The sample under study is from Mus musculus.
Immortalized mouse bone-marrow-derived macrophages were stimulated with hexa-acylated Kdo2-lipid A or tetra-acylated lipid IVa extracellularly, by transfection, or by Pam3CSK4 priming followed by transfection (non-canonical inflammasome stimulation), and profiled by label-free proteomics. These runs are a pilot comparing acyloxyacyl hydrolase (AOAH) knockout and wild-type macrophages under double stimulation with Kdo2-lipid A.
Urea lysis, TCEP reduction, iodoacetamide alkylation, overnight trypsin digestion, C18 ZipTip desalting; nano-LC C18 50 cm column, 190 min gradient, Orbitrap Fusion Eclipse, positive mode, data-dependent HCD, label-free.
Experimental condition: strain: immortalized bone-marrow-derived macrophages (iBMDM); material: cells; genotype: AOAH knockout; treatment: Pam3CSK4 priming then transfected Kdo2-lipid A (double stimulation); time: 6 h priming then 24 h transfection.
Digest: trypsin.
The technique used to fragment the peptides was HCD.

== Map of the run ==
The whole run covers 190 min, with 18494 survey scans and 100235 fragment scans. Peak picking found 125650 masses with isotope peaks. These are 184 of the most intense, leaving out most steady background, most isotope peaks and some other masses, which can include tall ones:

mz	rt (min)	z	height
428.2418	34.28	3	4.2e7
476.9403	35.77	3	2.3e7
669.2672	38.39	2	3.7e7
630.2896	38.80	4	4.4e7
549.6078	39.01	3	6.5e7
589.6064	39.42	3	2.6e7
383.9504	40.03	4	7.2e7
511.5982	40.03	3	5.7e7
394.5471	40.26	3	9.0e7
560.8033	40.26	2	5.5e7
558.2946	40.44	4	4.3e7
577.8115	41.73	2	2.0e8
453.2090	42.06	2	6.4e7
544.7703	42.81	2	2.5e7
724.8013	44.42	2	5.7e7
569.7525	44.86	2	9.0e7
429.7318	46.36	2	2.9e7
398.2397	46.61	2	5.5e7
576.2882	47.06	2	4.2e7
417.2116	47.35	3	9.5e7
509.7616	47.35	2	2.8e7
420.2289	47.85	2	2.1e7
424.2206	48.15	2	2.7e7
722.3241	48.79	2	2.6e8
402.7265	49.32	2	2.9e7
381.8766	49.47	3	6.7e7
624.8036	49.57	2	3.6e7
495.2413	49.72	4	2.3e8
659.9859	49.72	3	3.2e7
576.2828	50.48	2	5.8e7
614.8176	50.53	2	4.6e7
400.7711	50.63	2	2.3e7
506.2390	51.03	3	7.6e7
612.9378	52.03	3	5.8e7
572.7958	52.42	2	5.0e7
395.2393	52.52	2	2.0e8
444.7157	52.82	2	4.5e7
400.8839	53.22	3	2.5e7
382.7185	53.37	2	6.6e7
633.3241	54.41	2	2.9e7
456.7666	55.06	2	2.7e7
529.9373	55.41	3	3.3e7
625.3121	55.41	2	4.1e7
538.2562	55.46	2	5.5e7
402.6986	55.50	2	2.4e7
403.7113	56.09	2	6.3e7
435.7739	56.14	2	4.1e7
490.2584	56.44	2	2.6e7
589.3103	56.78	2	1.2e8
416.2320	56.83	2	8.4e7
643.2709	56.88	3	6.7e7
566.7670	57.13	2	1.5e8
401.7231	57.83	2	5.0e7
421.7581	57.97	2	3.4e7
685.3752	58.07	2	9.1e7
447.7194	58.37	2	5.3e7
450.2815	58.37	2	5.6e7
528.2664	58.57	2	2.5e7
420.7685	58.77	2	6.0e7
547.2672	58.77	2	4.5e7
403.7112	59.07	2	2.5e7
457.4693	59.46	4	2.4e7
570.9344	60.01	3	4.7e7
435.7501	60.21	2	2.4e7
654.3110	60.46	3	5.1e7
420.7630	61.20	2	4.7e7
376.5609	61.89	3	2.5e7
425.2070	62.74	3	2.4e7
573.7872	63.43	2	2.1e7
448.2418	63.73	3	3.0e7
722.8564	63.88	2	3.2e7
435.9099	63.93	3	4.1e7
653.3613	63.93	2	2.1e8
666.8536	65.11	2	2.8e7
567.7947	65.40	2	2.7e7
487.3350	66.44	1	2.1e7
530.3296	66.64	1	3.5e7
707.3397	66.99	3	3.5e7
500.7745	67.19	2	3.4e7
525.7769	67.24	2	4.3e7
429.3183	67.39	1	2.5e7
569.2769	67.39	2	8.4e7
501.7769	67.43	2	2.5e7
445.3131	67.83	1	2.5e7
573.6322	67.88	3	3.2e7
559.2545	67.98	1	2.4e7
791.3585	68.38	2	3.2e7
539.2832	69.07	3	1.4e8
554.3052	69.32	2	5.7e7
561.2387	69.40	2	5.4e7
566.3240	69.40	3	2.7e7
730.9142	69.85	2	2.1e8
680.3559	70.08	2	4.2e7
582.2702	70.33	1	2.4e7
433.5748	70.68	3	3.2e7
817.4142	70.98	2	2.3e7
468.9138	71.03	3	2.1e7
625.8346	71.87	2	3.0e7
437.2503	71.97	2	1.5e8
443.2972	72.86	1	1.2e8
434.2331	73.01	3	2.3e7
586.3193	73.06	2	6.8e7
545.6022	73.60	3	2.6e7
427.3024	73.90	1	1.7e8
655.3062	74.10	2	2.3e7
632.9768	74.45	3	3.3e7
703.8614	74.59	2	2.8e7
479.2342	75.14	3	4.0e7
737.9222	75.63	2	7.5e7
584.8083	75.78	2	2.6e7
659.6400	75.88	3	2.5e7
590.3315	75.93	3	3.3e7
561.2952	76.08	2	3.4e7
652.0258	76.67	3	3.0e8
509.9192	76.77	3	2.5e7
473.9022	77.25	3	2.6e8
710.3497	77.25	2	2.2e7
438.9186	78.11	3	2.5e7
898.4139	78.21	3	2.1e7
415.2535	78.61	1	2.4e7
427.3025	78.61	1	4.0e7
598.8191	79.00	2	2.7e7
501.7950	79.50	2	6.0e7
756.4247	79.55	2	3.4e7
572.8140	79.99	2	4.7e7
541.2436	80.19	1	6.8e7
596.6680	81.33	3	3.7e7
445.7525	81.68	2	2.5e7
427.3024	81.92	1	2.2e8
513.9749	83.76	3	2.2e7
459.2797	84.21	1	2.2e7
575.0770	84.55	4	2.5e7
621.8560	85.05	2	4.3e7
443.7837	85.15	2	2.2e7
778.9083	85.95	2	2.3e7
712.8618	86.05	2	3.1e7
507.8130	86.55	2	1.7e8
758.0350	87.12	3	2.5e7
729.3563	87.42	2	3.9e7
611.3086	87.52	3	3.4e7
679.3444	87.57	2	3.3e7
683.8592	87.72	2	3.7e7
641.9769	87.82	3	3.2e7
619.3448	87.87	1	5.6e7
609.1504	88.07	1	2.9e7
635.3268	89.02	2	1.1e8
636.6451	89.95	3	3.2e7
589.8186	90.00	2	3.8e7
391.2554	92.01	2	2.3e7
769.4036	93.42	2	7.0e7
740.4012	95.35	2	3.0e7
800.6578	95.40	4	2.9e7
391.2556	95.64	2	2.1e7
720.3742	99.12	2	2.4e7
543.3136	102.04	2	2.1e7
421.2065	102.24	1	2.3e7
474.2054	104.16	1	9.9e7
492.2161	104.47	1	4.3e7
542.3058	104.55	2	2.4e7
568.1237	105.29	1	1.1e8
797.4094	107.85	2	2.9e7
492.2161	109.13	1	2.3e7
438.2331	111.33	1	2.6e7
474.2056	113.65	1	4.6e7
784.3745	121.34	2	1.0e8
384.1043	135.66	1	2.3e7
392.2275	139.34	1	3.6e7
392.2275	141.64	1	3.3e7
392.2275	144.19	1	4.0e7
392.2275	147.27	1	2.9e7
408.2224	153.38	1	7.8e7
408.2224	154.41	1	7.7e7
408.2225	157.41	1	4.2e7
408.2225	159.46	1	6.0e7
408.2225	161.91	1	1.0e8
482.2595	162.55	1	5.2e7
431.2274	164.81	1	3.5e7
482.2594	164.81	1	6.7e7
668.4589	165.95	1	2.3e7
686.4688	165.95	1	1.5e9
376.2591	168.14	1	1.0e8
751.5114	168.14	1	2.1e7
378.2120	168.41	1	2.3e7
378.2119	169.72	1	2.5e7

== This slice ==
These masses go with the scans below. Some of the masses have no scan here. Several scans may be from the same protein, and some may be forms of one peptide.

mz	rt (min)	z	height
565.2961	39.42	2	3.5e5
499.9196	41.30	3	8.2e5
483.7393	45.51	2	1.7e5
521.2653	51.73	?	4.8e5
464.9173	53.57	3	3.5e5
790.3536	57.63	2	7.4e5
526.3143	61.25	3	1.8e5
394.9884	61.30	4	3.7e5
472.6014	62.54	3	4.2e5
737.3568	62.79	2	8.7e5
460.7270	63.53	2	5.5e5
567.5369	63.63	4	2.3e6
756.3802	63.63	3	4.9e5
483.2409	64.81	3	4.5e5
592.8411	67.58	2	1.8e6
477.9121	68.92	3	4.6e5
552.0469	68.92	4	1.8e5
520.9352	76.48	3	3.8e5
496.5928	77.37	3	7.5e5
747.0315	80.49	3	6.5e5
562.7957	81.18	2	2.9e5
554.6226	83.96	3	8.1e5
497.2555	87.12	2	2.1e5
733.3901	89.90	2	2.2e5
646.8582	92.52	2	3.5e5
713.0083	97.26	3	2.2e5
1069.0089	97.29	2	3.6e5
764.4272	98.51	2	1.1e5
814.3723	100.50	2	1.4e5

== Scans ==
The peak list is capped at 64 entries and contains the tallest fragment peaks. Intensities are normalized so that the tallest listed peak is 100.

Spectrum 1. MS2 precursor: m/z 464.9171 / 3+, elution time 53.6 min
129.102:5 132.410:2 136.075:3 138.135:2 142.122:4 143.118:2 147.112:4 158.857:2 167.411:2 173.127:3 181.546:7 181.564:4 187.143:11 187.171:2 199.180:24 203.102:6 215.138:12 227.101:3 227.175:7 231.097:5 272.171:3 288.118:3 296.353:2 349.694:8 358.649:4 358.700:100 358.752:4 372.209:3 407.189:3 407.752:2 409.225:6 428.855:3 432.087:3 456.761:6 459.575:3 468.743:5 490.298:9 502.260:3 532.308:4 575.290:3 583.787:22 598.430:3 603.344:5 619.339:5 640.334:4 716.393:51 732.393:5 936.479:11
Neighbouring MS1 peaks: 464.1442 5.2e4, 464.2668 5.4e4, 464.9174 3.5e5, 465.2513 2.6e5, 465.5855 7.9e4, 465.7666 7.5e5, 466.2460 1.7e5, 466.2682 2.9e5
Leading candidate: IITEGFEAAK[+57.0215]EK, 50% / IITEGFEAAKE[+57.0215]K, 20%
Interpreted peaks (first sequence):
129.102 5 y1-H2O
132.410 2 unknown
136.075 3 unknown
138.135 2 unknown
142.122 4 unknown
143.118 2 unknown
147.112 4 y1
158.857 2 unknown
167.411 2 unknown
173.127 3 unknown
181.546 7 unknown
181.564 4 unknown
187.143 11 unknown
187.171 2 unknown
199.180 24 a2
203.102 6 unknown
215.138 12 unknown
227.101 3 unknown
227.175 7 b2
231.097 5 unknown
272.171 3 unknown
288.118 3 internal TEG
296.353 2 unknown
349.694 8 unknown
358.649 4 unknown
358.700 100 unknown
358.752 4 unknown
372.209 3 unknown
407.189 3 unknown
407.752 2 unknown
409.225 6 unknown
428.855 3 unknown
432.087 3 unknown
456.761 6 unknown
459.575 3 unknown
468.743 5 y8++
490.298 9 unknown
502.260 3 unknown
532.308 4 y4
575.290 3 unknown
583.787 22 y10++
598.430 3 unknown
603.344 5 y5
619.339 5 unknown
640.334 4 y11++
716.393 51 unknown
732.393 5 y6
936.479 11 y8

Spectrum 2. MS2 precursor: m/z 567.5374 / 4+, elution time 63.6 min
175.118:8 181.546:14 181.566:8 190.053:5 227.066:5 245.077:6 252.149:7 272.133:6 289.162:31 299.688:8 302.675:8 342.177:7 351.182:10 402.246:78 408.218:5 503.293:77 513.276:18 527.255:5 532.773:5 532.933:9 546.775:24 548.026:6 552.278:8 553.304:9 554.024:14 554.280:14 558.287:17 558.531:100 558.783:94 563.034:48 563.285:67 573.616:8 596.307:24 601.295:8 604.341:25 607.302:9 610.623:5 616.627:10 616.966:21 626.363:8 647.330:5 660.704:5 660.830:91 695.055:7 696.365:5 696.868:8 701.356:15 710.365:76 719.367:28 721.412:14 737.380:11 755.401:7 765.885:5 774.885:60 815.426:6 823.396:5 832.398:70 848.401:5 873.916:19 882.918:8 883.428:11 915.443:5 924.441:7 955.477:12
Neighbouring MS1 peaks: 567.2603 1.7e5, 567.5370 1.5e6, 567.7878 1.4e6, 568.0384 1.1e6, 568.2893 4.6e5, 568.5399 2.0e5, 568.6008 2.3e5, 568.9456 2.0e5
Leading candidate: LRQDLEAEHVEVEDTTLNR, 99%
Interpreted peaks:
175.118 8 y1
181.546 14 unknown
181.566 8 unknown
190.053 5 unknown
227.066 5 internal ED-H2O
245.077 6 internal ED
252.149 7 y4++
272.133 6 y2-NH3
289.162 31 y2
299.688 8 unknown
302.675 8 y5++
342.177 7 unknown
351.182 10 y6-H2O++
402.246 78 y3
408.218 5 unknown
503.293 77 y4
513.276 18 b4
527.255 5 unknown
532.773 5 unknown
532.933 9 unknown
546.775 24 b9++
548.026 6 unknown
552.278 8 unknown
553.304 9 unknown
554.024 14 unknown
554.280 14 unknown
558.287 17 unknown
558.531 100 unknown
558.783 94 unknown
563.034 48 prec-H2O++++
563.285 67 prec-NH3++++
573.616 8 unknown
596.307 24 b10++
601.295 8 unknown
604.341 25 y5
607.302 9 unknown
610.623 5 unknown
616.627 10 unknown
616.966 21 unknown
626.363 8 b5
647.330 5 unknown
660.704 5 unknown
660.830 91 b11++
695.055 7 unknown
696.365 5 unknown
696.868 8 unknown
701.356 15 y6-H2O
710.365 76 b12++
719.367 28 y6
721.412 14 unknown
737.380 11 unknown
755.401 7 b6
765.885 5 b13-H2O++
774.885 60 b13++
815.426 6 unknown
823.396 5 b14-H2O++
832.398 70 b14++
848.401 5 y7
873.916 19 b15-H2O++
882.918 8 b15++
883.428 11 unknown
915.443 5 unknown
924.441 7 b16-H2O++
955.477 12 b8

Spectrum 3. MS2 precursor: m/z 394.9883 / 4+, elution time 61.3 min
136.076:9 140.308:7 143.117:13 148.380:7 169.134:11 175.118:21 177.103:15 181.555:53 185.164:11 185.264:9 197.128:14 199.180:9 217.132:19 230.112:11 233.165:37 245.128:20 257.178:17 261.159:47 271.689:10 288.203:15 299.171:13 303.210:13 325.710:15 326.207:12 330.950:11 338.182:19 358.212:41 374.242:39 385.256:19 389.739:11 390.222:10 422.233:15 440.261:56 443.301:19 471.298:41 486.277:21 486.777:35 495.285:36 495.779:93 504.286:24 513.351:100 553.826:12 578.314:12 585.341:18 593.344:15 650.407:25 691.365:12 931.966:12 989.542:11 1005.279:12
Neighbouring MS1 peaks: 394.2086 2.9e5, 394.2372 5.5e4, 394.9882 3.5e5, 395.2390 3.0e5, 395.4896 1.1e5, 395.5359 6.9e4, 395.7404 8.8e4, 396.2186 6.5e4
Leading candidate: FLIPVQTQHPIRK, 99%
Interpreted peaks:
136.076 9 unknown
140.308 7 unknown
143.117 13 unknown
148.380 7 unknown
169.134 11 internal PV-CO
175.118 21 unknown
177.103 15 unknown
181.555 53 unknown
185.164 11 unknown
185.264 9 unknown
197.128 14 internal PV
199.180 9 unknown
217.132 19 unknown
230.112 11 internal QT
233.165 37 a2
245.128 20 unknown
257.178 17 y4++
261.159 47 b2
271.689 10 unknown
288.203 15 unknown
299.171 13 unknown
303.210 13 y2
325.710 15 y5++
326.207 12 unknown
330.950 11 unknown
338.182 19 unknown
358.212 41 unknown
374.242 39 b3
385.256 19 unknown
389.739 11 y6++
390.222 10 unknown
422.233 15 unknown
440.261 56 y7++
443.301 19 a4
471.298 41 b4
486.277 21 unknown
486.777 35 unknown
495.285 36 y8-H2O++
495.779 93 y8-NH3++
504.286 24 y8++
513.351 100 y4
553.826 12 y9++
578.314 12 unknown
585.341 18 unknown
593.344 15 y10-H2O++
650.407 25 y5
691.365 12 unknown
931.966 12 unknown
989.542 11 unknown
1005.279 12 unknown

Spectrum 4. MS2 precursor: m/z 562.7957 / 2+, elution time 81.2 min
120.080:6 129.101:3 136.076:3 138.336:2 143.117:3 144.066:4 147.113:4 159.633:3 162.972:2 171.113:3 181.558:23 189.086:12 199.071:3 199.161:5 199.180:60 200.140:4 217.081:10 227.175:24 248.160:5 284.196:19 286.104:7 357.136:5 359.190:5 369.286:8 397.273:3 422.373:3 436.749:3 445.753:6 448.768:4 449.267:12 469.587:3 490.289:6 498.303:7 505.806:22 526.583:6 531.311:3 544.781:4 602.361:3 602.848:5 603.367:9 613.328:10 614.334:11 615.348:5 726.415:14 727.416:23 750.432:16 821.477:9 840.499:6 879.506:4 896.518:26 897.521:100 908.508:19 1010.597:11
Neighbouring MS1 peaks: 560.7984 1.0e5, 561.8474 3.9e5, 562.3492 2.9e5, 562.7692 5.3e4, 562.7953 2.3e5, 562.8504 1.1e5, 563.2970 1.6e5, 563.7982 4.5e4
Leading candidate: DTSAFILETK, 99%
Interpreted peaks:
120.080 6 imm F
129.101 3 y1-H2O
136.076 3 unknown
138.336 2 unknown
143.117 3 unknown
144.066 4 unknown
147.113 4 y1
159.633 3 unknown
162.972 2 unknown
171.113 3 unknown
181.558 23 unknown
189.086 12 a2
199.071 3 b2-H2O
199.161 5 unknown
199.180 60 unknown
200.140 4 unknown
217.081 10 b2
227.175 24 unknown
248.160 5 y2
284.196 19 unknown
286.104 7 b3-H2O
357.136 5 b4-H2O
359.190 5 y3-H2O
369.286 8 unknown
397.273 3 unknown
422.373 3 unknown
436.749 3 unknown
445.753 6 y8-H2O++
448.768 4 unknown
449.267 12 unknown
469.587 3 unknown
490.289 6 y4
498.303 7 unknown
505.806 22 unknown
526.583 6 unknown
531.311 3 unknown
544.781 4 unknown
602.361 3 unknown
602.848 5 unknown
603.367 9 y5
613.328 10 unknown
614.334 11 unknown
615.348 5 unknown
726.415 14 unknown
727.416 23 unknown
750.432 16 y6
821.477 9 y7
840.499 6 unknown
879.506 4 unknown
896.518 26 unknown
897.521 100 unknown
908.508 19 y8
1010.597 11 unknown
Likely interfering peptide: ILGLLDTHLK (2+), giving b2 227.175, b3 284.196, y4 498.303, y5 613.328, y6 726.415, y8 896.518

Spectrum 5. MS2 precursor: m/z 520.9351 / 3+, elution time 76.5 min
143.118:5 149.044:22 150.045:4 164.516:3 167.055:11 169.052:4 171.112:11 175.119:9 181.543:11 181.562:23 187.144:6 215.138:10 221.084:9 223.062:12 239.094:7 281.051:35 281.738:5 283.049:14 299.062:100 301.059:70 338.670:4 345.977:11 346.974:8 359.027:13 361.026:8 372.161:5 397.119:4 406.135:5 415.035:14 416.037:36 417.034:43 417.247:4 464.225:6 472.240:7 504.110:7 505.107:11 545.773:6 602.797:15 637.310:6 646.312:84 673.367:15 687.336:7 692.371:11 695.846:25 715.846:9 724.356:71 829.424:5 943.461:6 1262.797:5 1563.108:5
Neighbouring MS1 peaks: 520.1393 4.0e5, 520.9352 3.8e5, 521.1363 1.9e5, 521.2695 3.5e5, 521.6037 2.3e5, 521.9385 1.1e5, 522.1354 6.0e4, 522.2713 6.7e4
Leading candidate: LGVSNFNHFQIER, 99%
Interpreted peaks:
143.118 5 a2
149.044 22 unknown
150.045 4 unknown
164.516 3 unknown
167.055 11 unknown
169.052 4 unknown
171.112 11 b2
175.119 9 y1
181.543 11 unknown
181.562 23 unknown
187.144 6 unknown
215.138 10 unknown
221.084 9 unknown
223.062 12 unknown
239.094 7 unknown
281.051 35 unknown
281.738 5 unknown
283.049 14 unknown
299.062 100 unknown
301.059 70 unknown
338.670 4 unknown
345.977 11 unknown
346.974 8 unknown
359.027 13 unknown
361.026 8 unknown
372.161 5 unknown
397.119 4 unknown
406.135 5 unknown
415.035 14 unknown
416.037 36 unknown
417.034 43 unknown
417.247 4 y3
464.225 6 unknown
472.240 7 y7++
504.110 7 unknown
505.107 11 unknown
545.773 6 y8++
602.797 15 y9++
637.310 6 y10-H2O++
646.312 84 y10++
673.367 15 unknown
687.336 7 y11-NH3++
692.371 11 y5
695.846 25 y11++
715.846 9 y12-NH3++
724.356 71 y12++
829.424 5 y6
943.461 6 y7
1262.797 5 unknown
1563.108 5 unknown

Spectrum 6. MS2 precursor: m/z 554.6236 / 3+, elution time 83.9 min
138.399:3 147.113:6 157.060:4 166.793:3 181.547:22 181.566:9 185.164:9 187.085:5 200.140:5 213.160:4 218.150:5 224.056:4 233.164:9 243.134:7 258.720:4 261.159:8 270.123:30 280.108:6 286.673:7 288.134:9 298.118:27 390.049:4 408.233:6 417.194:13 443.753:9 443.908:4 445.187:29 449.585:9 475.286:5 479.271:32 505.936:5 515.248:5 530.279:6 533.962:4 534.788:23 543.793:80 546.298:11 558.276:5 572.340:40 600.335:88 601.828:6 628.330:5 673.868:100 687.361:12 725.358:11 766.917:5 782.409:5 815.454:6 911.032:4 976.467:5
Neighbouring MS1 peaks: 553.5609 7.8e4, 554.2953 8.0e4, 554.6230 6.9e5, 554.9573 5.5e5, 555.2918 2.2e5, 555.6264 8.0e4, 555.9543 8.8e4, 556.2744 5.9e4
Leading candidate: EWFLEAAKDPSAVAK, 99%
Interpreted peaks:
138.399 3 unknown
147.113 6 y1
157.060 4 unknown
166.793 3 unknown
181.547 22 unknown
181.566 9 unknown
185.164 9 unknown
187.085 5 unknown
200.140 5 y2-H2O
213.160 4 unknown
218.150 5 y2
224.056 4 unknown
233.164 9 internal FL-CO
243.134 7 internal LE
258.720 4 unknown
261.159 8 internal FL
270.123 30 unknown
280.108 6 unknown
286.673 7 y6++
288.134 9 a2
298.118 27 b2-H2O
390.049 4 unknown
408.233 6 y8++
417.194 13 unknown
443.753 9 y9++
443.908 4 unknown
445.187 29 b3-H2O
449.585 9 y13+++
475.286 5 y5
479.271 32 y10++
505.936 5 unknown
515.248 5 unknown
530.279 6 unknown
533.962 4 unknown
534.788 23 y11-H2O++
543.793 80 y11++
546.298 11 unknown
558.276 5 b4-H2O
572.340 40 y6
600.335 88 y12++
601.828 6 unknown
628.330 5 unknown
673.868 100 y13++
687.361 12 y7
725.358 11 unknown
766.917 5 unknown
782.409 5 unknown
815.454 6 y8
911.032 4 unknown
976.467 5 unknown

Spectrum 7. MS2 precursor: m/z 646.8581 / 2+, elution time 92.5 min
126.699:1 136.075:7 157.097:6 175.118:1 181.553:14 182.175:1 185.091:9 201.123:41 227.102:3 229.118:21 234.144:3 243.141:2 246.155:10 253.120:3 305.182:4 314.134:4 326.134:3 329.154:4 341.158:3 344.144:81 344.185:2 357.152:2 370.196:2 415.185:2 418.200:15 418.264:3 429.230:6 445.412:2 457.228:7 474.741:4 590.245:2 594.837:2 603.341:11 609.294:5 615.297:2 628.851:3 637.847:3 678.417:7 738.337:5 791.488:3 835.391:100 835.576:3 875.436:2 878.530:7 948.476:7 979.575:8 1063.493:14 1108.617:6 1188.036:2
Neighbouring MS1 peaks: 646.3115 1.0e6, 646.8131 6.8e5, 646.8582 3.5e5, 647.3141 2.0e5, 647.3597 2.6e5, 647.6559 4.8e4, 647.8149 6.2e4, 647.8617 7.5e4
Leading candidate: SPETSLFIIASK, 99%
Interpreted peaks:
126.699 1 unknown
136.075 7 unknown
157.097 6 a2
175.118 1 unknown
181.553 14 unknown
182.175 1 unknown
185.091 9 b2
201.123 41 unknown
227.102 3 unknown
229.118 21 unknown
234.144 3 y2
243.141 2 unknown
246.155 10 unknown
253.120 3 unknown
305.182 4 y3
314.134 4 b3
326.134 3 unknown
329.154 4 unknown
341.158 3 unknown
344.144 81 unknown
344.185 2 unknown
357.152 2 unknown
370.196 2 unknown
415.185 2 b4
418.200 15 unknown
418.264 3 y4
429.230 6 unknown
445.412 2 unknown
457.228 7 unknown
474.741 4 unknown
590.245 2 unknown
594.837 2 y11-NH3++
603.341 11 y11++
609.294 5 unknown
615.297 2 b6
628.851 3 unknown
637.847 3 prec-H2O++
678.417 7 y6
738.337 5 unknown
791.488 3 y7
835.391 100 unknown
835.576 3 unknown
875.436 2 b8
878.530 7 y8
948.476 7 unknown
979.575 8 y9
1063.493 14 unknown
1108.617 6 y10
1188.036 2 unknown

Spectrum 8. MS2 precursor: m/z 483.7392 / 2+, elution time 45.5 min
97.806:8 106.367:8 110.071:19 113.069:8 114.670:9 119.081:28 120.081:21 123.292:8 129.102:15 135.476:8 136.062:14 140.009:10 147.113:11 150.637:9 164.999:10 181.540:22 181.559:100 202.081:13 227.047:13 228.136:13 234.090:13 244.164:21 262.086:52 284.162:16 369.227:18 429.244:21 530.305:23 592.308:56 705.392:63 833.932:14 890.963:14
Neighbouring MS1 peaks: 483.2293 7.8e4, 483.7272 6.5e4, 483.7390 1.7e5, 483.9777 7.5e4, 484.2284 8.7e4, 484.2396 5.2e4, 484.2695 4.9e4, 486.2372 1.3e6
Leading candidate: TC[+57.0215]IYGGAPK, 99%
Interpreted peaks:
97.806 8 unknown
106.367 8 unknown
110.071 19 unknown
113.069 8 unknown
114.670 9 unknown
119.081 28 unknown
120.081 21 unknown
123.292 8 unknown
129.102 15 y1-H2O
135.476 8 unknown
136.062 14 unknown
140.009 10 unknown
147.113 11 y1
150.637 9 unknown
164.999 10 unknown
181.540 22 unknown
181.559 100 unknown
202.081 13 unknown
227.047 13 unknown
228.136 13 unknown
234.090 13 a2
244.164 21 y2
262.086 52 b2
284.162 16 unknown
369.227 18 unknown
429.244 21 y5
530.305 23 unknown
592.308 56 y6
705.392 63 y7
833.932 14 unknown
890.963 14 unknown

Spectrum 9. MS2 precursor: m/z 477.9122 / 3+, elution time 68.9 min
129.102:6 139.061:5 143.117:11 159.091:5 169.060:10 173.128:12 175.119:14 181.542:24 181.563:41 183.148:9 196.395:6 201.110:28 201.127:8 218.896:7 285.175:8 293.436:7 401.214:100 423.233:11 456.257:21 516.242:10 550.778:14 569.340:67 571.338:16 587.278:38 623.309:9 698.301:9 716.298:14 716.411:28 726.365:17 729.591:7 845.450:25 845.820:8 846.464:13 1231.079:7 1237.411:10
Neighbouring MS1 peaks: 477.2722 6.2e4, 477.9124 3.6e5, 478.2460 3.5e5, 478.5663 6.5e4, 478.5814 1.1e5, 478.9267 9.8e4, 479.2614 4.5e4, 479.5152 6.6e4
Leading candidate: [+57.0215]-LRELFEADPER, 55% / LRE[+57.0215]LFEADPER, 15%
Interpreted peaks (first sequence):
129.102 6 unknown
139.061 5 unknown
143.117 11 a1
159.091 5 unknown
169.060 10 unknown
173.128 12 unknown
175.119 14 y1
181.542 24 unknown
181.563 41 unknown
183.148 9 unknown
196.395 6 unknown
201.110 28 y3++
201.127 8 unknown
218.896 7 unknown
285.175 8 b4++
293.436 7 unknown
401.214 100 y3
423.233 11 b6++
456.257 21 b3
516.242 10 y4
550.778 14 unknown
569.340 67 b4
571.338 16 unknown
587.278 38 y5
623.309 9 unknown
698.301 9 y6-H2O
716.298 14 unknown
716.411 28 b5
726.365 17 unknown
729.591 7 unknown
845.450 25 b6
845.820 8 unknown
846.464 13 unknown
1231.079 7 unknown
1237.411 10 unknown

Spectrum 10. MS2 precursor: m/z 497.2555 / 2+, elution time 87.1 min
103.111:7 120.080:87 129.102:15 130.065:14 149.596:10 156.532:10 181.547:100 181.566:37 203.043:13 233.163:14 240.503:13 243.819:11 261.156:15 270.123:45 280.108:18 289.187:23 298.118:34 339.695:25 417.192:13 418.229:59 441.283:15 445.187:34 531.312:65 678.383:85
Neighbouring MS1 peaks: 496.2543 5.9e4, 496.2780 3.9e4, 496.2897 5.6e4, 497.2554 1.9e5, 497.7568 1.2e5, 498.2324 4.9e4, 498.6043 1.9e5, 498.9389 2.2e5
Leading candidate: EWFLEAAK, 99%
Interpreted peaks:
103.111 7 unknown
120.080 87 imm F
129.102 15 y1-H2O
130.065 14 unknown
149.596 10 unknown
156.532 10 unknown
181.547 100 unknown
181.566 37 unknown
203.043 13 unknown
233.163 14 unknown
240.503 13 unknown
243.819 11 unknown
261.156 15 unknown
270.123 45 unknown
280.108 18 unknown
289.187 23 y3
298.118 34 b2-H2O
339.695 25 y6++
417.192 13 unknown
418.229 59 y4
441.283 15 unknown
445.187 34 b3-H2O
531.312 65 y5
678.383 85 y6

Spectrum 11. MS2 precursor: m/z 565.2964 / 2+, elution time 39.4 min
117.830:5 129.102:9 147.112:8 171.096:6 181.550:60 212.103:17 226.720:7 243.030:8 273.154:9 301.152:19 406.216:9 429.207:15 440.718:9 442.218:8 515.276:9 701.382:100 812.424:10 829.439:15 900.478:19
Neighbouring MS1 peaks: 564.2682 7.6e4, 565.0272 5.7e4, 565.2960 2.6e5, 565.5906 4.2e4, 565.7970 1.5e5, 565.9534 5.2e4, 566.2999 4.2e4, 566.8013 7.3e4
Leading candidate: ASAAQPDSVGVK, 90%
Interpreted peaks:
117.830 5 unknown
129.102 9 y1-H2O
147.112 8 y1
171.096 6 unknown
181.550 60 unknown
212.103 17 b3-H2O
226.720 7 unknown
243.030 8 unknown
273.154 9 a4
301.152 19 b4
406.216 9 y8-H2O++
429.207 15 b5
440.718 9 unknown
442.218 8 unknown
515.276 9 unknown
701.382 100 y7
812.424 10 y8-NH3
829.439 15 y8
900.478 19 y9

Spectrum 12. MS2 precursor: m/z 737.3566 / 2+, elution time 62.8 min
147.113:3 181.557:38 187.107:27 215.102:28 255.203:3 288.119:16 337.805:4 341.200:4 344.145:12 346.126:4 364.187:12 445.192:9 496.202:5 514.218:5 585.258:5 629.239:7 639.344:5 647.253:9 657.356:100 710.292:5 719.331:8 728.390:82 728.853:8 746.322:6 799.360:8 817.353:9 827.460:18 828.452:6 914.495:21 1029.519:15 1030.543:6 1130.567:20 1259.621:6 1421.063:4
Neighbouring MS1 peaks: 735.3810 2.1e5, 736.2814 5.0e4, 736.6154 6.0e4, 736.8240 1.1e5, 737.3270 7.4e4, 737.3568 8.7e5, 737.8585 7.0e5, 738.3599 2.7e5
Leading candidate: DVETDSVAPGENLK, 99%
Interpreted peaks:
147.113 3 y1
181.557 38 unknown
187.107 27 a2
215.102 28 b2
255.203 3 unknown
288.119 16 unknown
337.805 4 unknown
341.200 4 unknown
344.145 12 b3
346.126 4 internal ETD
364.187 12 unknown
445.192 9 b4
496.202 5 unknown
514.218 5 unknown
585.258 5 unknown
629.239 7 b6-H2O
639.344 5 y6-H2O
647.253 9 b6
657.356 100 y6
710.292 5 unknown
719.331 8 unknown
728.390 82 y7
728.853 8 unknown
746.322 6 b7
799.360 8 unknown
817.353 9 b8
827.460 18 y8
828.452 6 unknown
914.495 21 y9
1029.519 15 y10
1030.543 6 unknown
1130.567 20 y11
1259.621 6 y12
1421.063 4 unknown

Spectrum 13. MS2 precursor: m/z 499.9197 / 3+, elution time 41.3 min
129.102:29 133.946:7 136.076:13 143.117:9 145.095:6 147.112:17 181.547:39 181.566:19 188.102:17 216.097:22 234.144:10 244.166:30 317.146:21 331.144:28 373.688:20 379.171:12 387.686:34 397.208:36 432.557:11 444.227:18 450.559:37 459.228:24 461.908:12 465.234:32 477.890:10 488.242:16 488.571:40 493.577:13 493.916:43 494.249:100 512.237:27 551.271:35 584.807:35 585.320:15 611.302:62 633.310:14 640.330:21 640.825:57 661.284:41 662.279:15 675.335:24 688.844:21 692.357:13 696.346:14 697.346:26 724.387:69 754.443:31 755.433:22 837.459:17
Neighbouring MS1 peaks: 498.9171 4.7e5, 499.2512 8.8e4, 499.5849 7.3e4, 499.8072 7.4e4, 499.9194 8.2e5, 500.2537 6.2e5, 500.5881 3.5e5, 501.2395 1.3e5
Leading candidate: NTNHGHILVDYSK, 99%
Interpreted peaks:
129.102 29 y1-H2O
133.946 7 unknown
136.076 13 imm Y
143.117 9 unknown
145.095 6 unknown
147.112 17 y1
181.547 39 unknown
181.566 19 unknown
188.102 17 a2
216.097 22 b2
234.144 10 y2
244.166 30 unknown
317.146 21 unknown
331.144 28 b6++
373.688 20 unknown
379.171 12 b7-NH3++
387.686 34 b7++
397.208 36 y3
432.557 11 unknown
444.227 18 b8++
450.559 37 unknown
459.228 24 unknown
461.908 12 y12+++
465.234 32 unknown
477.890 10 unknown
488.242 16 unknown
488.571 40 unknown
493.577 13 unknown
493.916 43 prec-H2O+++
494.249 100 prec-NH3+++
512.237 27 y4
551.271 35 b10++
584.807 35 y10++
585.320 15 unknown
611.302 62 y5
633.310 14 y11-NH3++
640.330 21 unknown
640.825 57 unknown
661.284 41 b6
662.279 15 unknown
675.335 24 unknown
688.844 21 unknown
692.357 13 y12++
696.346 14 unknown
697.346 26 unknown
724.387 69 y6
754.443 31 unknown
755.433 22 unknown
837.459 17 y7

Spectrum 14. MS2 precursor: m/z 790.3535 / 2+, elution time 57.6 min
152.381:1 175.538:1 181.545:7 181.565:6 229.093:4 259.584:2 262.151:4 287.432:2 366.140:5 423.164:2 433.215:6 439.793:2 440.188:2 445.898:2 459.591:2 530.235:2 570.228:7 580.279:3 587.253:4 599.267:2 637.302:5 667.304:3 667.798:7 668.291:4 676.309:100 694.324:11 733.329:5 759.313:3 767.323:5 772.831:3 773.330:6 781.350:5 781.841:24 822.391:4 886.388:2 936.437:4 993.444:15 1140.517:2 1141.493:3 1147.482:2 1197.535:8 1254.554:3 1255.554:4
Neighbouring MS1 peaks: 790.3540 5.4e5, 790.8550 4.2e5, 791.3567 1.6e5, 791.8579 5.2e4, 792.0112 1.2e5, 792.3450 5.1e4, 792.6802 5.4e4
Leading candidate: GGNPGGFGNQGGFGNSR, 99%
Interpreted peaks:
152.381 1 unknown
175.538 1 unknown
181.545 7 unknown
181.565 6 unknown
229.093 4 b3
259.584 2 unknown
262.151 4 y2
287.432 2 unknown
366.140 5 b5-NH3
423.164 2 b6-NH3
433.215 6 y4
439.793 2 unknown
440.188 2 b6
445.898 2 unknown
459.591 2 unknown
530.235 2 internal PGGFGN
570.228 7 b7-NH3
580.279 3 y5
587.253 4 b7
599.267 2 y12++
637.302 5 y6
667.304 3 y14-H2O++
667.798 7 y14-NH3++
668.291 4 unknown
676.309 100 y14++
694.324 11 y7
733.329 5 y15++
759.313 3 unknown
767.323 5 unknown
772.831 3 unknown
773.330 6 unknown
781.350 5 prec-H2O++
781.841 24 prec-NH3++
822.391 4 y8
886.388 2 b10
936.437 4 y9
993.444 15 y10
1140.517 2 y11
1141.493 3 unknown
1147.482 2 b13
1197.535 8 y12
1254.554 3 y13
1255.554 4 y13 13C

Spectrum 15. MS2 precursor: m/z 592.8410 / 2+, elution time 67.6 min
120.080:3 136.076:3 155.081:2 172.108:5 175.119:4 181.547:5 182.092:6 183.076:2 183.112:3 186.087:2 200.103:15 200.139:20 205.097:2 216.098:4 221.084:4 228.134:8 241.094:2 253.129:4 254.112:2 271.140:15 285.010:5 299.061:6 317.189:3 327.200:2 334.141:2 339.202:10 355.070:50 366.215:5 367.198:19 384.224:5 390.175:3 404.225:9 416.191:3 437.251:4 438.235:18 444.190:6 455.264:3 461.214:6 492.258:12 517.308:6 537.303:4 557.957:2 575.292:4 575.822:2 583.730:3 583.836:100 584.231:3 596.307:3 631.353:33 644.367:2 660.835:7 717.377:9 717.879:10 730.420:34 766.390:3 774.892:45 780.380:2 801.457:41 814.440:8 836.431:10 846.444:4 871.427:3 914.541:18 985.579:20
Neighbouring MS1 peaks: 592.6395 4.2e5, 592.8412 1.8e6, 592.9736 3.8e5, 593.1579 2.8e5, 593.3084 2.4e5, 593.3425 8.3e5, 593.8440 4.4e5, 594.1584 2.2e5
Leading candidate: QAALAVNISAAR, 99%
Interpreted peaks:
120.080 3 unknown
136.076 3 unknown
155.081 2 unknown
172.108 5 a2
175.119 4 y1
181.547 5 unknown
182.092 6 b2-H2O
183.076 2 b2-NH3
183.112 3 unknown
186.087 2 unknown
200.103 15 b2
200.139 20 internal NI-CO
205.097 2 unknown
216.098 4 unknown
221.084 4 unknown
228.134 8 internal NI
241.094 2 unknown
253.129 4 b3-H2O
254.112 2 b3-NH3
271.140 15 b3
285.010 5 unknown
299.061 6 unknown
317.189 3 y3
327.200 2 internal VNI
334.141 2 unknown
339.202 10 unknown
355.070 50 unknown
366.215 5 b4-H2O
367.198 19 b4-NH3
384.224 5 b4
390.175 3 unknown
404.225 9 y4
416.191 3 unknown
437.251 4 b5-H2O
438.235 18 b5-NH3
444.190 6 unknown
455.264 3 b5
461.214 6 unknown
492.258 12 unknown
517.308 6 y5
537.303 4 b6-NH3
557.957 2 unknown
575.292 4 unknown
575.822 2 unknown
583.730 3 unknown
583.836 100 prec-H2O++
584.231 3 unknown
596.307 3 unknown
631.353 33 y6
644.367 2 unknown
660.835 7 unknown
717.377 9 unknown
717.879 10 unknown
730.420 34 y7
766.390 3 unknown
774.892 45 unknown
780.380 2 unknown
801.457 41 y8
814.440 8 unknown
836.431 10 unknown
846.444 4 unknown
871.427 3 unknown
914.541 18 y9
985.579 20 y10

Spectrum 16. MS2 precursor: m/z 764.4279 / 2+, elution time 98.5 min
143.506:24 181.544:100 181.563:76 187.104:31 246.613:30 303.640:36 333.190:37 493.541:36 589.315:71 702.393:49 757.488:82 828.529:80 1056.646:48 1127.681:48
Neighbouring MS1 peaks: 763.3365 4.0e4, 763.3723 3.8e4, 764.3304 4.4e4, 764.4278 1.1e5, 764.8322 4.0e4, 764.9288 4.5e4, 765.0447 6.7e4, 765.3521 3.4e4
Leading candidate: GGASQADLAVLVISAR, 90%
Interpreted peaks:
143.506 24 unknown
181.544 100 unknown
181.563 76 unknown
187.104 31 unknown
246.613 30 unknown
303.640 36 unknown
333.190 37 y3
493.541 36 unknown
589.315 71 unknown
702.393 49 unknown
757.488 82 y7
828.529 80 y8
1056.646 48 y10
1127.681 48 y11

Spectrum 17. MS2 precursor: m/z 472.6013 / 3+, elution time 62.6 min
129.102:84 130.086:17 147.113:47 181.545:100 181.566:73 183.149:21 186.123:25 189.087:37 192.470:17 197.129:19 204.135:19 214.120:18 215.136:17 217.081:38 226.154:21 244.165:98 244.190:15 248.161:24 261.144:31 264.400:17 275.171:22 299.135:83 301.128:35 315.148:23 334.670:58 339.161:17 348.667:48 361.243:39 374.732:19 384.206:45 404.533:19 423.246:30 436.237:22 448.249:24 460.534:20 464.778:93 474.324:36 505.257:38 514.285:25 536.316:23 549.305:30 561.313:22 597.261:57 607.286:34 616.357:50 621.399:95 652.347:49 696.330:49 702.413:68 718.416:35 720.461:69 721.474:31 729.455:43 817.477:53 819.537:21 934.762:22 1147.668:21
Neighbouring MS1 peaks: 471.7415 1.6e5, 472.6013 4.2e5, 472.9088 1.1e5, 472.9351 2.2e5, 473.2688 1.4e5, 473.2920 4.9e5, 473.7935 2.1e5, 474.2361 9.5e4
Leading candidate: SEKHDVVFLITK, 99%
Interpreted peaks:
129.102 84 y1-H2O
130.086 17 y1-NH3
147.113 47 y1
181.545 100 unknown
181.566 73 unknown
183.149 21 unknown
186.123 25 unknown
189.087 37 a2
192.470 17 unknown
197.129 19 unknown
204.135 19 unknown
214.120 18 unknown
215.136 17 unknown
217.081 38 b2
226.154 21 unknown
244.165 98 unknown
244.190 15 unknown
248.161 24 y2
261.144 31 unknown
264.400 17 unknown
275.171 22 unknown
299.135 83 b5++
301.128 35 unknown
315.148 23 unknown
334.670 58 unknown
339.161 17 unknown
348.667 48 b6++
361.243 39 y3
374.732 19 unknown
384.206 45 unknown
404.533 19 unknown
423.246 30 unknown
436.237 22 unknown
448.249 24 unknown
460.534 20 unknown
464.778 93 unknown
474.324 36 y4
505.257 38 unknown
514.285 25 unknown
536.316 23 y9++
549.305 30 unknown
561.313 22 unknown
597.261 57 b5
607.286 34 unknown
616.357 50 unknown
621.399 95 y5
652.347 49 unknown
696.330 49 b6
702.413 68 unknown
718.416 35 unknown
720.461 69 y6
721.474 31 unknown
729.455 43 unknown
817.477 53 unknown
819.537 21 y7
934.762 22 unknown
1147.668 21 unknown

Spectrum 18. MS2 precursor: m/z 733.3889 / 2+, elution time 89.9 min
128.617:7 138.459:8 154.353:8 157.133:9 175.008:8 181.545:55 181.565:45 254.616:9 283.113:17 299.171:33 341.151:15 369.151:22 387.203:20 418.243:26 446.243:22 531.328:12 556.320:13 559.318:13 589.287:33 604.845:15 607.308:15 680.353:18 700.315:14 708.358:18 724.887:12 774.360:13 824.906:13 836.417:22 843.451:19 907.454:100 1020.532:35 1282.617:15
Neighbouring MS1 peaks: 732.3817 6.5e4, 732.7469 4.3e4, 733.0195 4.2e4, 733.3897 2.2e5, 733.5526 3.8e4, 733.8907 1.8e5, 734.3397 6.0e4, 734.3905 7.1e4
Leading candidate: LANFLAQTEALM[+15.9949]K, 99%
Interpreted peaks:
128.617 7 unknown
138.459 8 unknown
154.353 8 unknown
157.133 9 a2
175.008 8 unknown
181.545 55 unknown
181.565 45 unknown
254.616 9 unknown
283.113 17 unknown
299.171 33 b3
341.151 15 unknown
369.151 22 unknown
387.203 20 unknown
418.243 26 a4
446.243 22 b4
531.328 12 a5
556.320 13 unknown
559.318 13 b5
589.287 33 unknown
604.845 15 unknown
607.308 15 y5
680.353 18 unknown
700.315 14 unknown
708.358 18 y6
724.887 12 prec-NH3++
774.360 13 unknown
824.906 13 unknown
836.417 22 y7
843.451 19 y8-CH4SO
907.454 100 y8
1020.532 35 y9
1282.617 15 unknown

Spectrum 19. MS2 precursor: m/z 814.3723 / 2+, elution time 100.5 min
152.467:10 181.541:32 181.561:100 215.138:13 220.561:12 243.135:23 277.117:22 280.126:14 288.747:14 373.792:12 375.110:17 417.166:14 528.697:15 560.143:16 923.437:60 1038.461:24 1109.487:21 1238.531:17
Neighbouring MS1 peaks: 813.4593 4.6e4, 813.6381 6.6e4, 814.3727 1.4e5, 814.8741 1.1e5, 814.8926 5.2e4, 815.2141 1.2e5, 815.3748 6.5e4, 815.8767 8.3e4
Leading candidate: ELFEADPERFNNF, 99%
Interpreted peaks:
152.467 10 unknown
181.541 32 unknown
181.561 100 unknown
215.138 13 a2
220.561 12 unknown
243.135 23 b2
277.117 22 unknown
280.126 14 y2
288.747 14 unknown
373.792 12 unknown
375.110 17 unknown
417.166 14 unknown
528.697 15 unknown
560.143 16 unknown
923.437 60 y7
1038.461 24 y8
1109.487 21 y9
1238.531 17 y10

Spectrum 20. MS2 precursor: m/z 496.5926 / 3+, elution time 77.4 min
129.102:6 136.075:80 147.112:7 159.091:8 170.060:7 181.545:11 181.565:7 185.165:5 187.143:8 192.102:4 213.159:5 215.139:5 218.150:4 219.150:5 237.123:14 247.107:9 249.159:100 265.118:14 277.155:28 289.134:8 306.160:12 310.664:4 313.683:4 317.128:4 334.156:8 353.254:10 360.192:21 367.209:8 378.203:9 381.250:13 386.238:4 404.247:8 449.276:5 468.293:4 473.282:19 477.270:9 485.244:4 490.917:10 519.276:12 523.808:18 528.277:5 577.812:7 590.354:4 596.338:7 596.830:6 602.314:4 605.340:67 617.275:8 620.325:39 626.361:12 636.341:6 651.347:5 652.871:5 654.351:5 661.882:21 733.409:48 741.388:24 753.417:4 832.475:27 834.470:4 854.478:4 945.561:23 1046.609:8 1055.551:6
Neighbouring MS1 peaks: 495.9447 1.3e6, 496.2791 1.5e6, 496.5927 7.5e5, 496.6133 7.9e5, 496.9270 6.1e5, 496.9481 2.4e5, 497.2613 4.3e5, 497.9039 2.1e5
Leading candidate: WFVSNIDGTHIAK, 99%
Interpreted peaks:
129.102 6 y1-H2O
136.075 80 unknown
147.112 7 y1
159.091 8 imm W
170.060 7 unknown
181.545 11 unknown
181.565 7 unknown
185.165 5 unknown
187.143 8 unknown
192.102 4 unknown
213.159 5 unknown
215.139 5 unknown
218.150 4 y2
219.150 5 unknown
237.123 14 unknown
247.107 9 unknown
249.159 100 unknown
265.118 14 unknown
277.155 28 unknown
289.134 8 unknown
306.160 12 a2
310.664 4 unknown
313.683 4 y6++
317.128 4 unknown
334.156 8 b2
353.254 10 unknown
360.192 21 unknown
367.209 8 unknown
378.203 9 unknown
381.250 13 unknown
386.238 4 unknown
404.247 8 unknown
449.276 5 unknown
468.293 4 y4
473.282 19 unknown
477.270 9 unknown
485.244 4 unknown
490.917 10 prec-NH3+++
519.276 12 y10-H2O++
523.808 18 unknown
528.277 5 y10++
577.812 7 y11++
590.354 4 unknown
596.338 7 unknown
596.830 6 unknown
602.314 4 unknown
605.340 67 unknown
617.275 8 b5-NH3
620.325 39 unknown
626.361 12 y6
636.341 6 unknown
651.347 5 y12++
652.871 5 unknown
654.351 5 unknown
661.882 21 unknown
733.409 48 unknown
741.388 24 y7
753.417 4 unknown
832.475 27 unknown
834.470 4 unknown
854.478 4 y8
945.561 23 unknown
1046.609 8 unknown
1055.551 6 y10

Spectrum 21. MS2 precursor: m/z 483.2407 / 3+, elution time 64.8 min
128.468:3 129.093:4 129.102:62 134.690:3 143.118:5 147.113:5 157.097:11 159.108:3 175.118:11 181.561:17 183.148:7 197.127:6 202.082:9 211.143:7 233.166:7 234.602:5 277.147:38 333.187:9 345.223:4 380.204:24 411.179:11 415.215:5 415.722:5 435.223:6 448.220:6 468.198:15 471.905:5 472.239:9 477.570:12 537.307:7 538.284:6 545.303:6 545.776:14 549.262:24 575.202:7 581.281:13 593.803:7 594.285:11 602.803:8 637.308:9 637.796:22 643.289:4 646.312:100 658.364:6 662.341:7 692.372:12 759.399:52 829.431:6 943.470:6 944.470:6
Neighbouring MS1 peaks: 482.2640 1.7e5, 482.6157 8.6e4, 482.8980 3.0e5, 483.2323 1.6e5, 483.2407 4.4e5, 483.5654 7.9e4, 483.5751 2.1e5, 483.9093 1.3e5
Compared with scan 5, the neutral mass is about 113.08 Da lighter. Shared peaks include scan 5's y1, y5, y6, y7, y7++, y8++, y9++ and y10++.
Leading candidate: GVSNFNHFQIER, 99%
Interpreted peaks:
128.468 3 unknown
129.093 4 unknown
129.102 62 a2
134.690 3 unknown
143.118 5 unknown
147.113 5 unknown
157.097 11 b2
159.108 3 unknown
175.118 11 y1
181.561 17 unknown
183.148 7 unknown
197.127 6 unknown
202.082 9 internal SN
211.143 7 unknown
233.166 7 unknown
234.602 5 unknown
277.147 38 unknown
333.187 9 unknown
345.223 4 unknown
380.204 24 unknown
411.179 11 unknown
415.215 5 y6++
415.722 5 unknown
435.223 6 unknown
448.220 6 internal VSNF
468.198 15 unknown
471.905 5 unknown
472.239 9 y7++
477.570 12 prec-NH3+++
537.307 7 unknown
538.284 6 unknown
545.303 6 y4
545.776 14 y8++
549.262 24 unknown
575.202 7 unknown
581.281 13 unknown
593.803 7 unknown
594.285 11 y9-NH3++
602.803 8 y9++
637.308 9 b11++
637.796 22 y10-NH3++
643.289 4 unknown
646.312 100 y10++
658.364 6 unknown
662.341 7 unknown
692.372 12 y5
759.399 52 unknown
829.431 6 y6
943.470 6 y7
944.470 6 y7 13C

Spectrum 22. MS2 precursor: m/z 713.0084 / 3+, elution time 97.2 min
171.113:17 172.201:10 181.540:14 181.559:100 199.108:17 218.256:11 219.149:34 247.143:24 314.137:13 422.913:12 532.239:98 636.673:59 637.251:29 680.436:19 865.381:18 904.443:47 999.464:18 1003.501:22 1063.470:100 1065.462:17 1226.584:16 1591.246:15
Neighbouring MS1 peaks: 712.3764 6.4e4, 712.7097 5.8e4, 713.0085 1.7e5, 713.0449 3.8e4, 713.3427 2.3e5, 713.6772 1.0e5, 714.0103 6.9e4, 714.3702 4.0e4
Leading candidate: FVVDLSDQVAPTDIEEGM[+15.9949]R, 90%
Interpreted peaks:
171.113 17 internal VA
172.201 10 unknown
181.540 14 unknown
181.559 100 unknown
199.108 17 internal PT
218.256 11 unknown
219.149 34 a2
247.143 24 b2
314.137 13 unknown
422.913 12 unknown
532.239 98 y9++
636.673 59 unknown
637.251 29 y5
680.436 19 unknown
865.381 18 y7
904.443 47 b8
999.464 18 unknown
1003.501 22 b9
1063.470 100 y9
1065.462 17 unknown
1226.584 16 unknown
1591.246 15 unknown

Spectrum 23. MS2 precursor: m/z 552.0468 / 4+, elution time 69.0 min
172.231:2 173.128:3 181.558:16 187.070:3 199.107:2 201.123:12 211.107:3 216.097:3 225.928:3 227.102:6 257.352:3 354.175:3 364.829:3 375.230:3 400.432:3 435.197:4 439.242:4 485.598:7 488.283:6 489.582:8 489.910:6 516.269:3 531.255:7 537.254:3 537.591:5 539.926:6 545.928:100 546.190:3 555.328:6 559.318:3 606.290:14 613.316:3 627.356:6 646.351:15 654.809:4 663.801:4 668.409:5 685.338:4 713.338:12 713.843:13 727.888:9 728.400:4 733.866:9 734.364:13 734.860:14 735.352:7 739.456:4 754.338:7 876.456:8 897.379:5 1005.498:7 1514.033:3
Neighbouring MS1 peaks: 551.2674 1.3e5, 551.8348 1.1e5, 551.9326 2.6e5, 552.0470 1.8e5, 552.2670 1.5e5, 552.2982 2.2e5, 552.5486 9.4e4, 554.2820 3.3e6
Leading candidate: KLQQGIAPSGPAGELKFEPHT, 90%
Interpreted peaks:
172.231 2 unknown
173.128 3 unknown
181.558 16 unknown
187.070 3 unknown
199.107 2 unknown
201.123 12 unknown
211.107 3 unknown
216.097 3 unknown
225.928 3 unknown
227.102 6 unknown
257.352 3 unknown
354.175 3 y3
364.829 3 unknown
375.230 3 unknown
400.432 3 unknown
435.197 4 unknown
439.242 4 unknown
485.598 7 unknown
488.283 6 unknown
489.582 8 y14+++
489.910 6 unknown
516.269 3 unknown
531.255 7 unknown
537.254 3 unknown
537.591 5 unknown
539.926 6 unknown
545.928 100 unknown
546.190 3 unknown
555.328 6 b5
559.318 3 unknown
606.290 14 unknown
613.316 3 y11++
627.356 6 unknown
646.351 15 unknown
654.809 4 unknown
663.801 4 unknown
668.409 5 b6
685.338 4 y13++
713.338 12 unknown
713.843 13 unknown
727.888 9 unknown
728.400 4 unknown
733.866 9 y14++
734.364 13 y14++ 13C
734.860 14 y14++ 13C2
735.352 7 unknown
739.456 4 b7
754.338 7 unknown
876.456 8 unknown
897.379 5 unknown
1005.498 7 unknown
1514.033 3 unknown

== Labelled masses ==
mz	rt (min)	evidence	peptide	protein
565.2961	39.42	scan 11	ASAAQPDSVGVK	Trim25
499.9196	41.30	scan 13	NTNHGHILVDYSK	Gpi
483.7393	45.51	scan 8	TC[+57.0215]IYGGAPK	Ddx5 (or a close relative)
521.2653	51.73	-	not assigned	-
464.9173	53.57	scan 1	IITEGFEAAK[+57.0215]EK (uncertain)	Cct6a, if the peptide is right
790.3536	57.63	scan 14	GGNPGGFGNQGGFGNSR	Tardbp
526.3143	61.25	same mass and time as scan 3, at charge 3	FLIPVQTQHPIRK	Gpi
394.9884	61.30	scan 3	FLIPVQTQHPIRK	Gpi
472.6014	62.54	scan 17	SEKHDVVFLITK	Cltc
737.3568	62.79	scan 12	DVETDSVAPGENLK	Gspt1
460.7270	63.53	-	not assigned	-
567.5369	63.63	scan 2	LRQDLEAEHVEVEDTTLNR	Bola2
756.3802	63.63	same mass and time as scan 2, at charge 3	LRQDLEAEHVEVEDTTLNR	Bola2
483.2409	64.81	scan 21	GVSNFNHFQIER	Akr1b8
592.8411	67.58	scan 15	QAALAVNISAAR	Cct6a
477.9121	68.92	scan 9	[+57.0215]-LRELFEADPER (uncertain)	Gpi, if the peptide is right
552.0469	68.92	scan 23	KLQQGIAPSGPAGELKFEPHT	Nucb2
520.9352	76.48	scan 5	LGVSNFNHFQIER	Akr1b8
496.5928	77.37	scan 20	WFVSNIDGTHIAK	Gpi
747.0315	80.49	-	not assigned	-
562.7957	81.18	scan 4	DTSAFILETK	Dok2
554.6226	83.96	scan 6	EWFLEAAKDPSAVAK	Gpi
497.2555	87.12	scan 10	EWFLEAAK	Gpi
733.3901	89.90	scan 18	LANFLAQTEALM[+15.9949]K	Gpi
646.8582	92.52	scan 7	SPETSLFIIASK	Gpi
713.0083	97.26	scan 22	FVVDLSDQVAPTDIEEGM[+15.9949]R	Psmc2
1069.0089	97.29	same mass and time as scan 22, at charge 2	FVVDLSDQVAPTDIEEGM[+15.9949]R	Psmc2
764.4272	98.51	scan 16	GGASQADLAVLVISAR	Gspt1 (or a close relative)
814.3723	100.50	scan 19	ELFEADPERFNNF	Gpi

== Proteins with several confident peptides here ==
- Scans 3, 6, 7, 10, 13, 18, 19 and 20: 8 peptides of Glucose-6-phosphate isomerase (Gpi, P06745). These scans cover residues 28-40, 45-57, 182-194, 200-211, 227-241, 406-418 and 426-438 of its 558 residues. Scan 9 may belong here too.
- Scans 5 and 21: 2 peptides of Aldose reductase-related protein 2 (Akr1b8, P45377). These scans cover residues 157-169 of its 316 residues.
- Scans 12 and 16: 2 peptides of Eukaryotic peptide chain release factor GTP-binding subunit ERF3A (Gspt1, Q8R050). These scans cover residues 308-323 and 487-500 of its 636 residues. 1 of the peptides could also come from a close relative.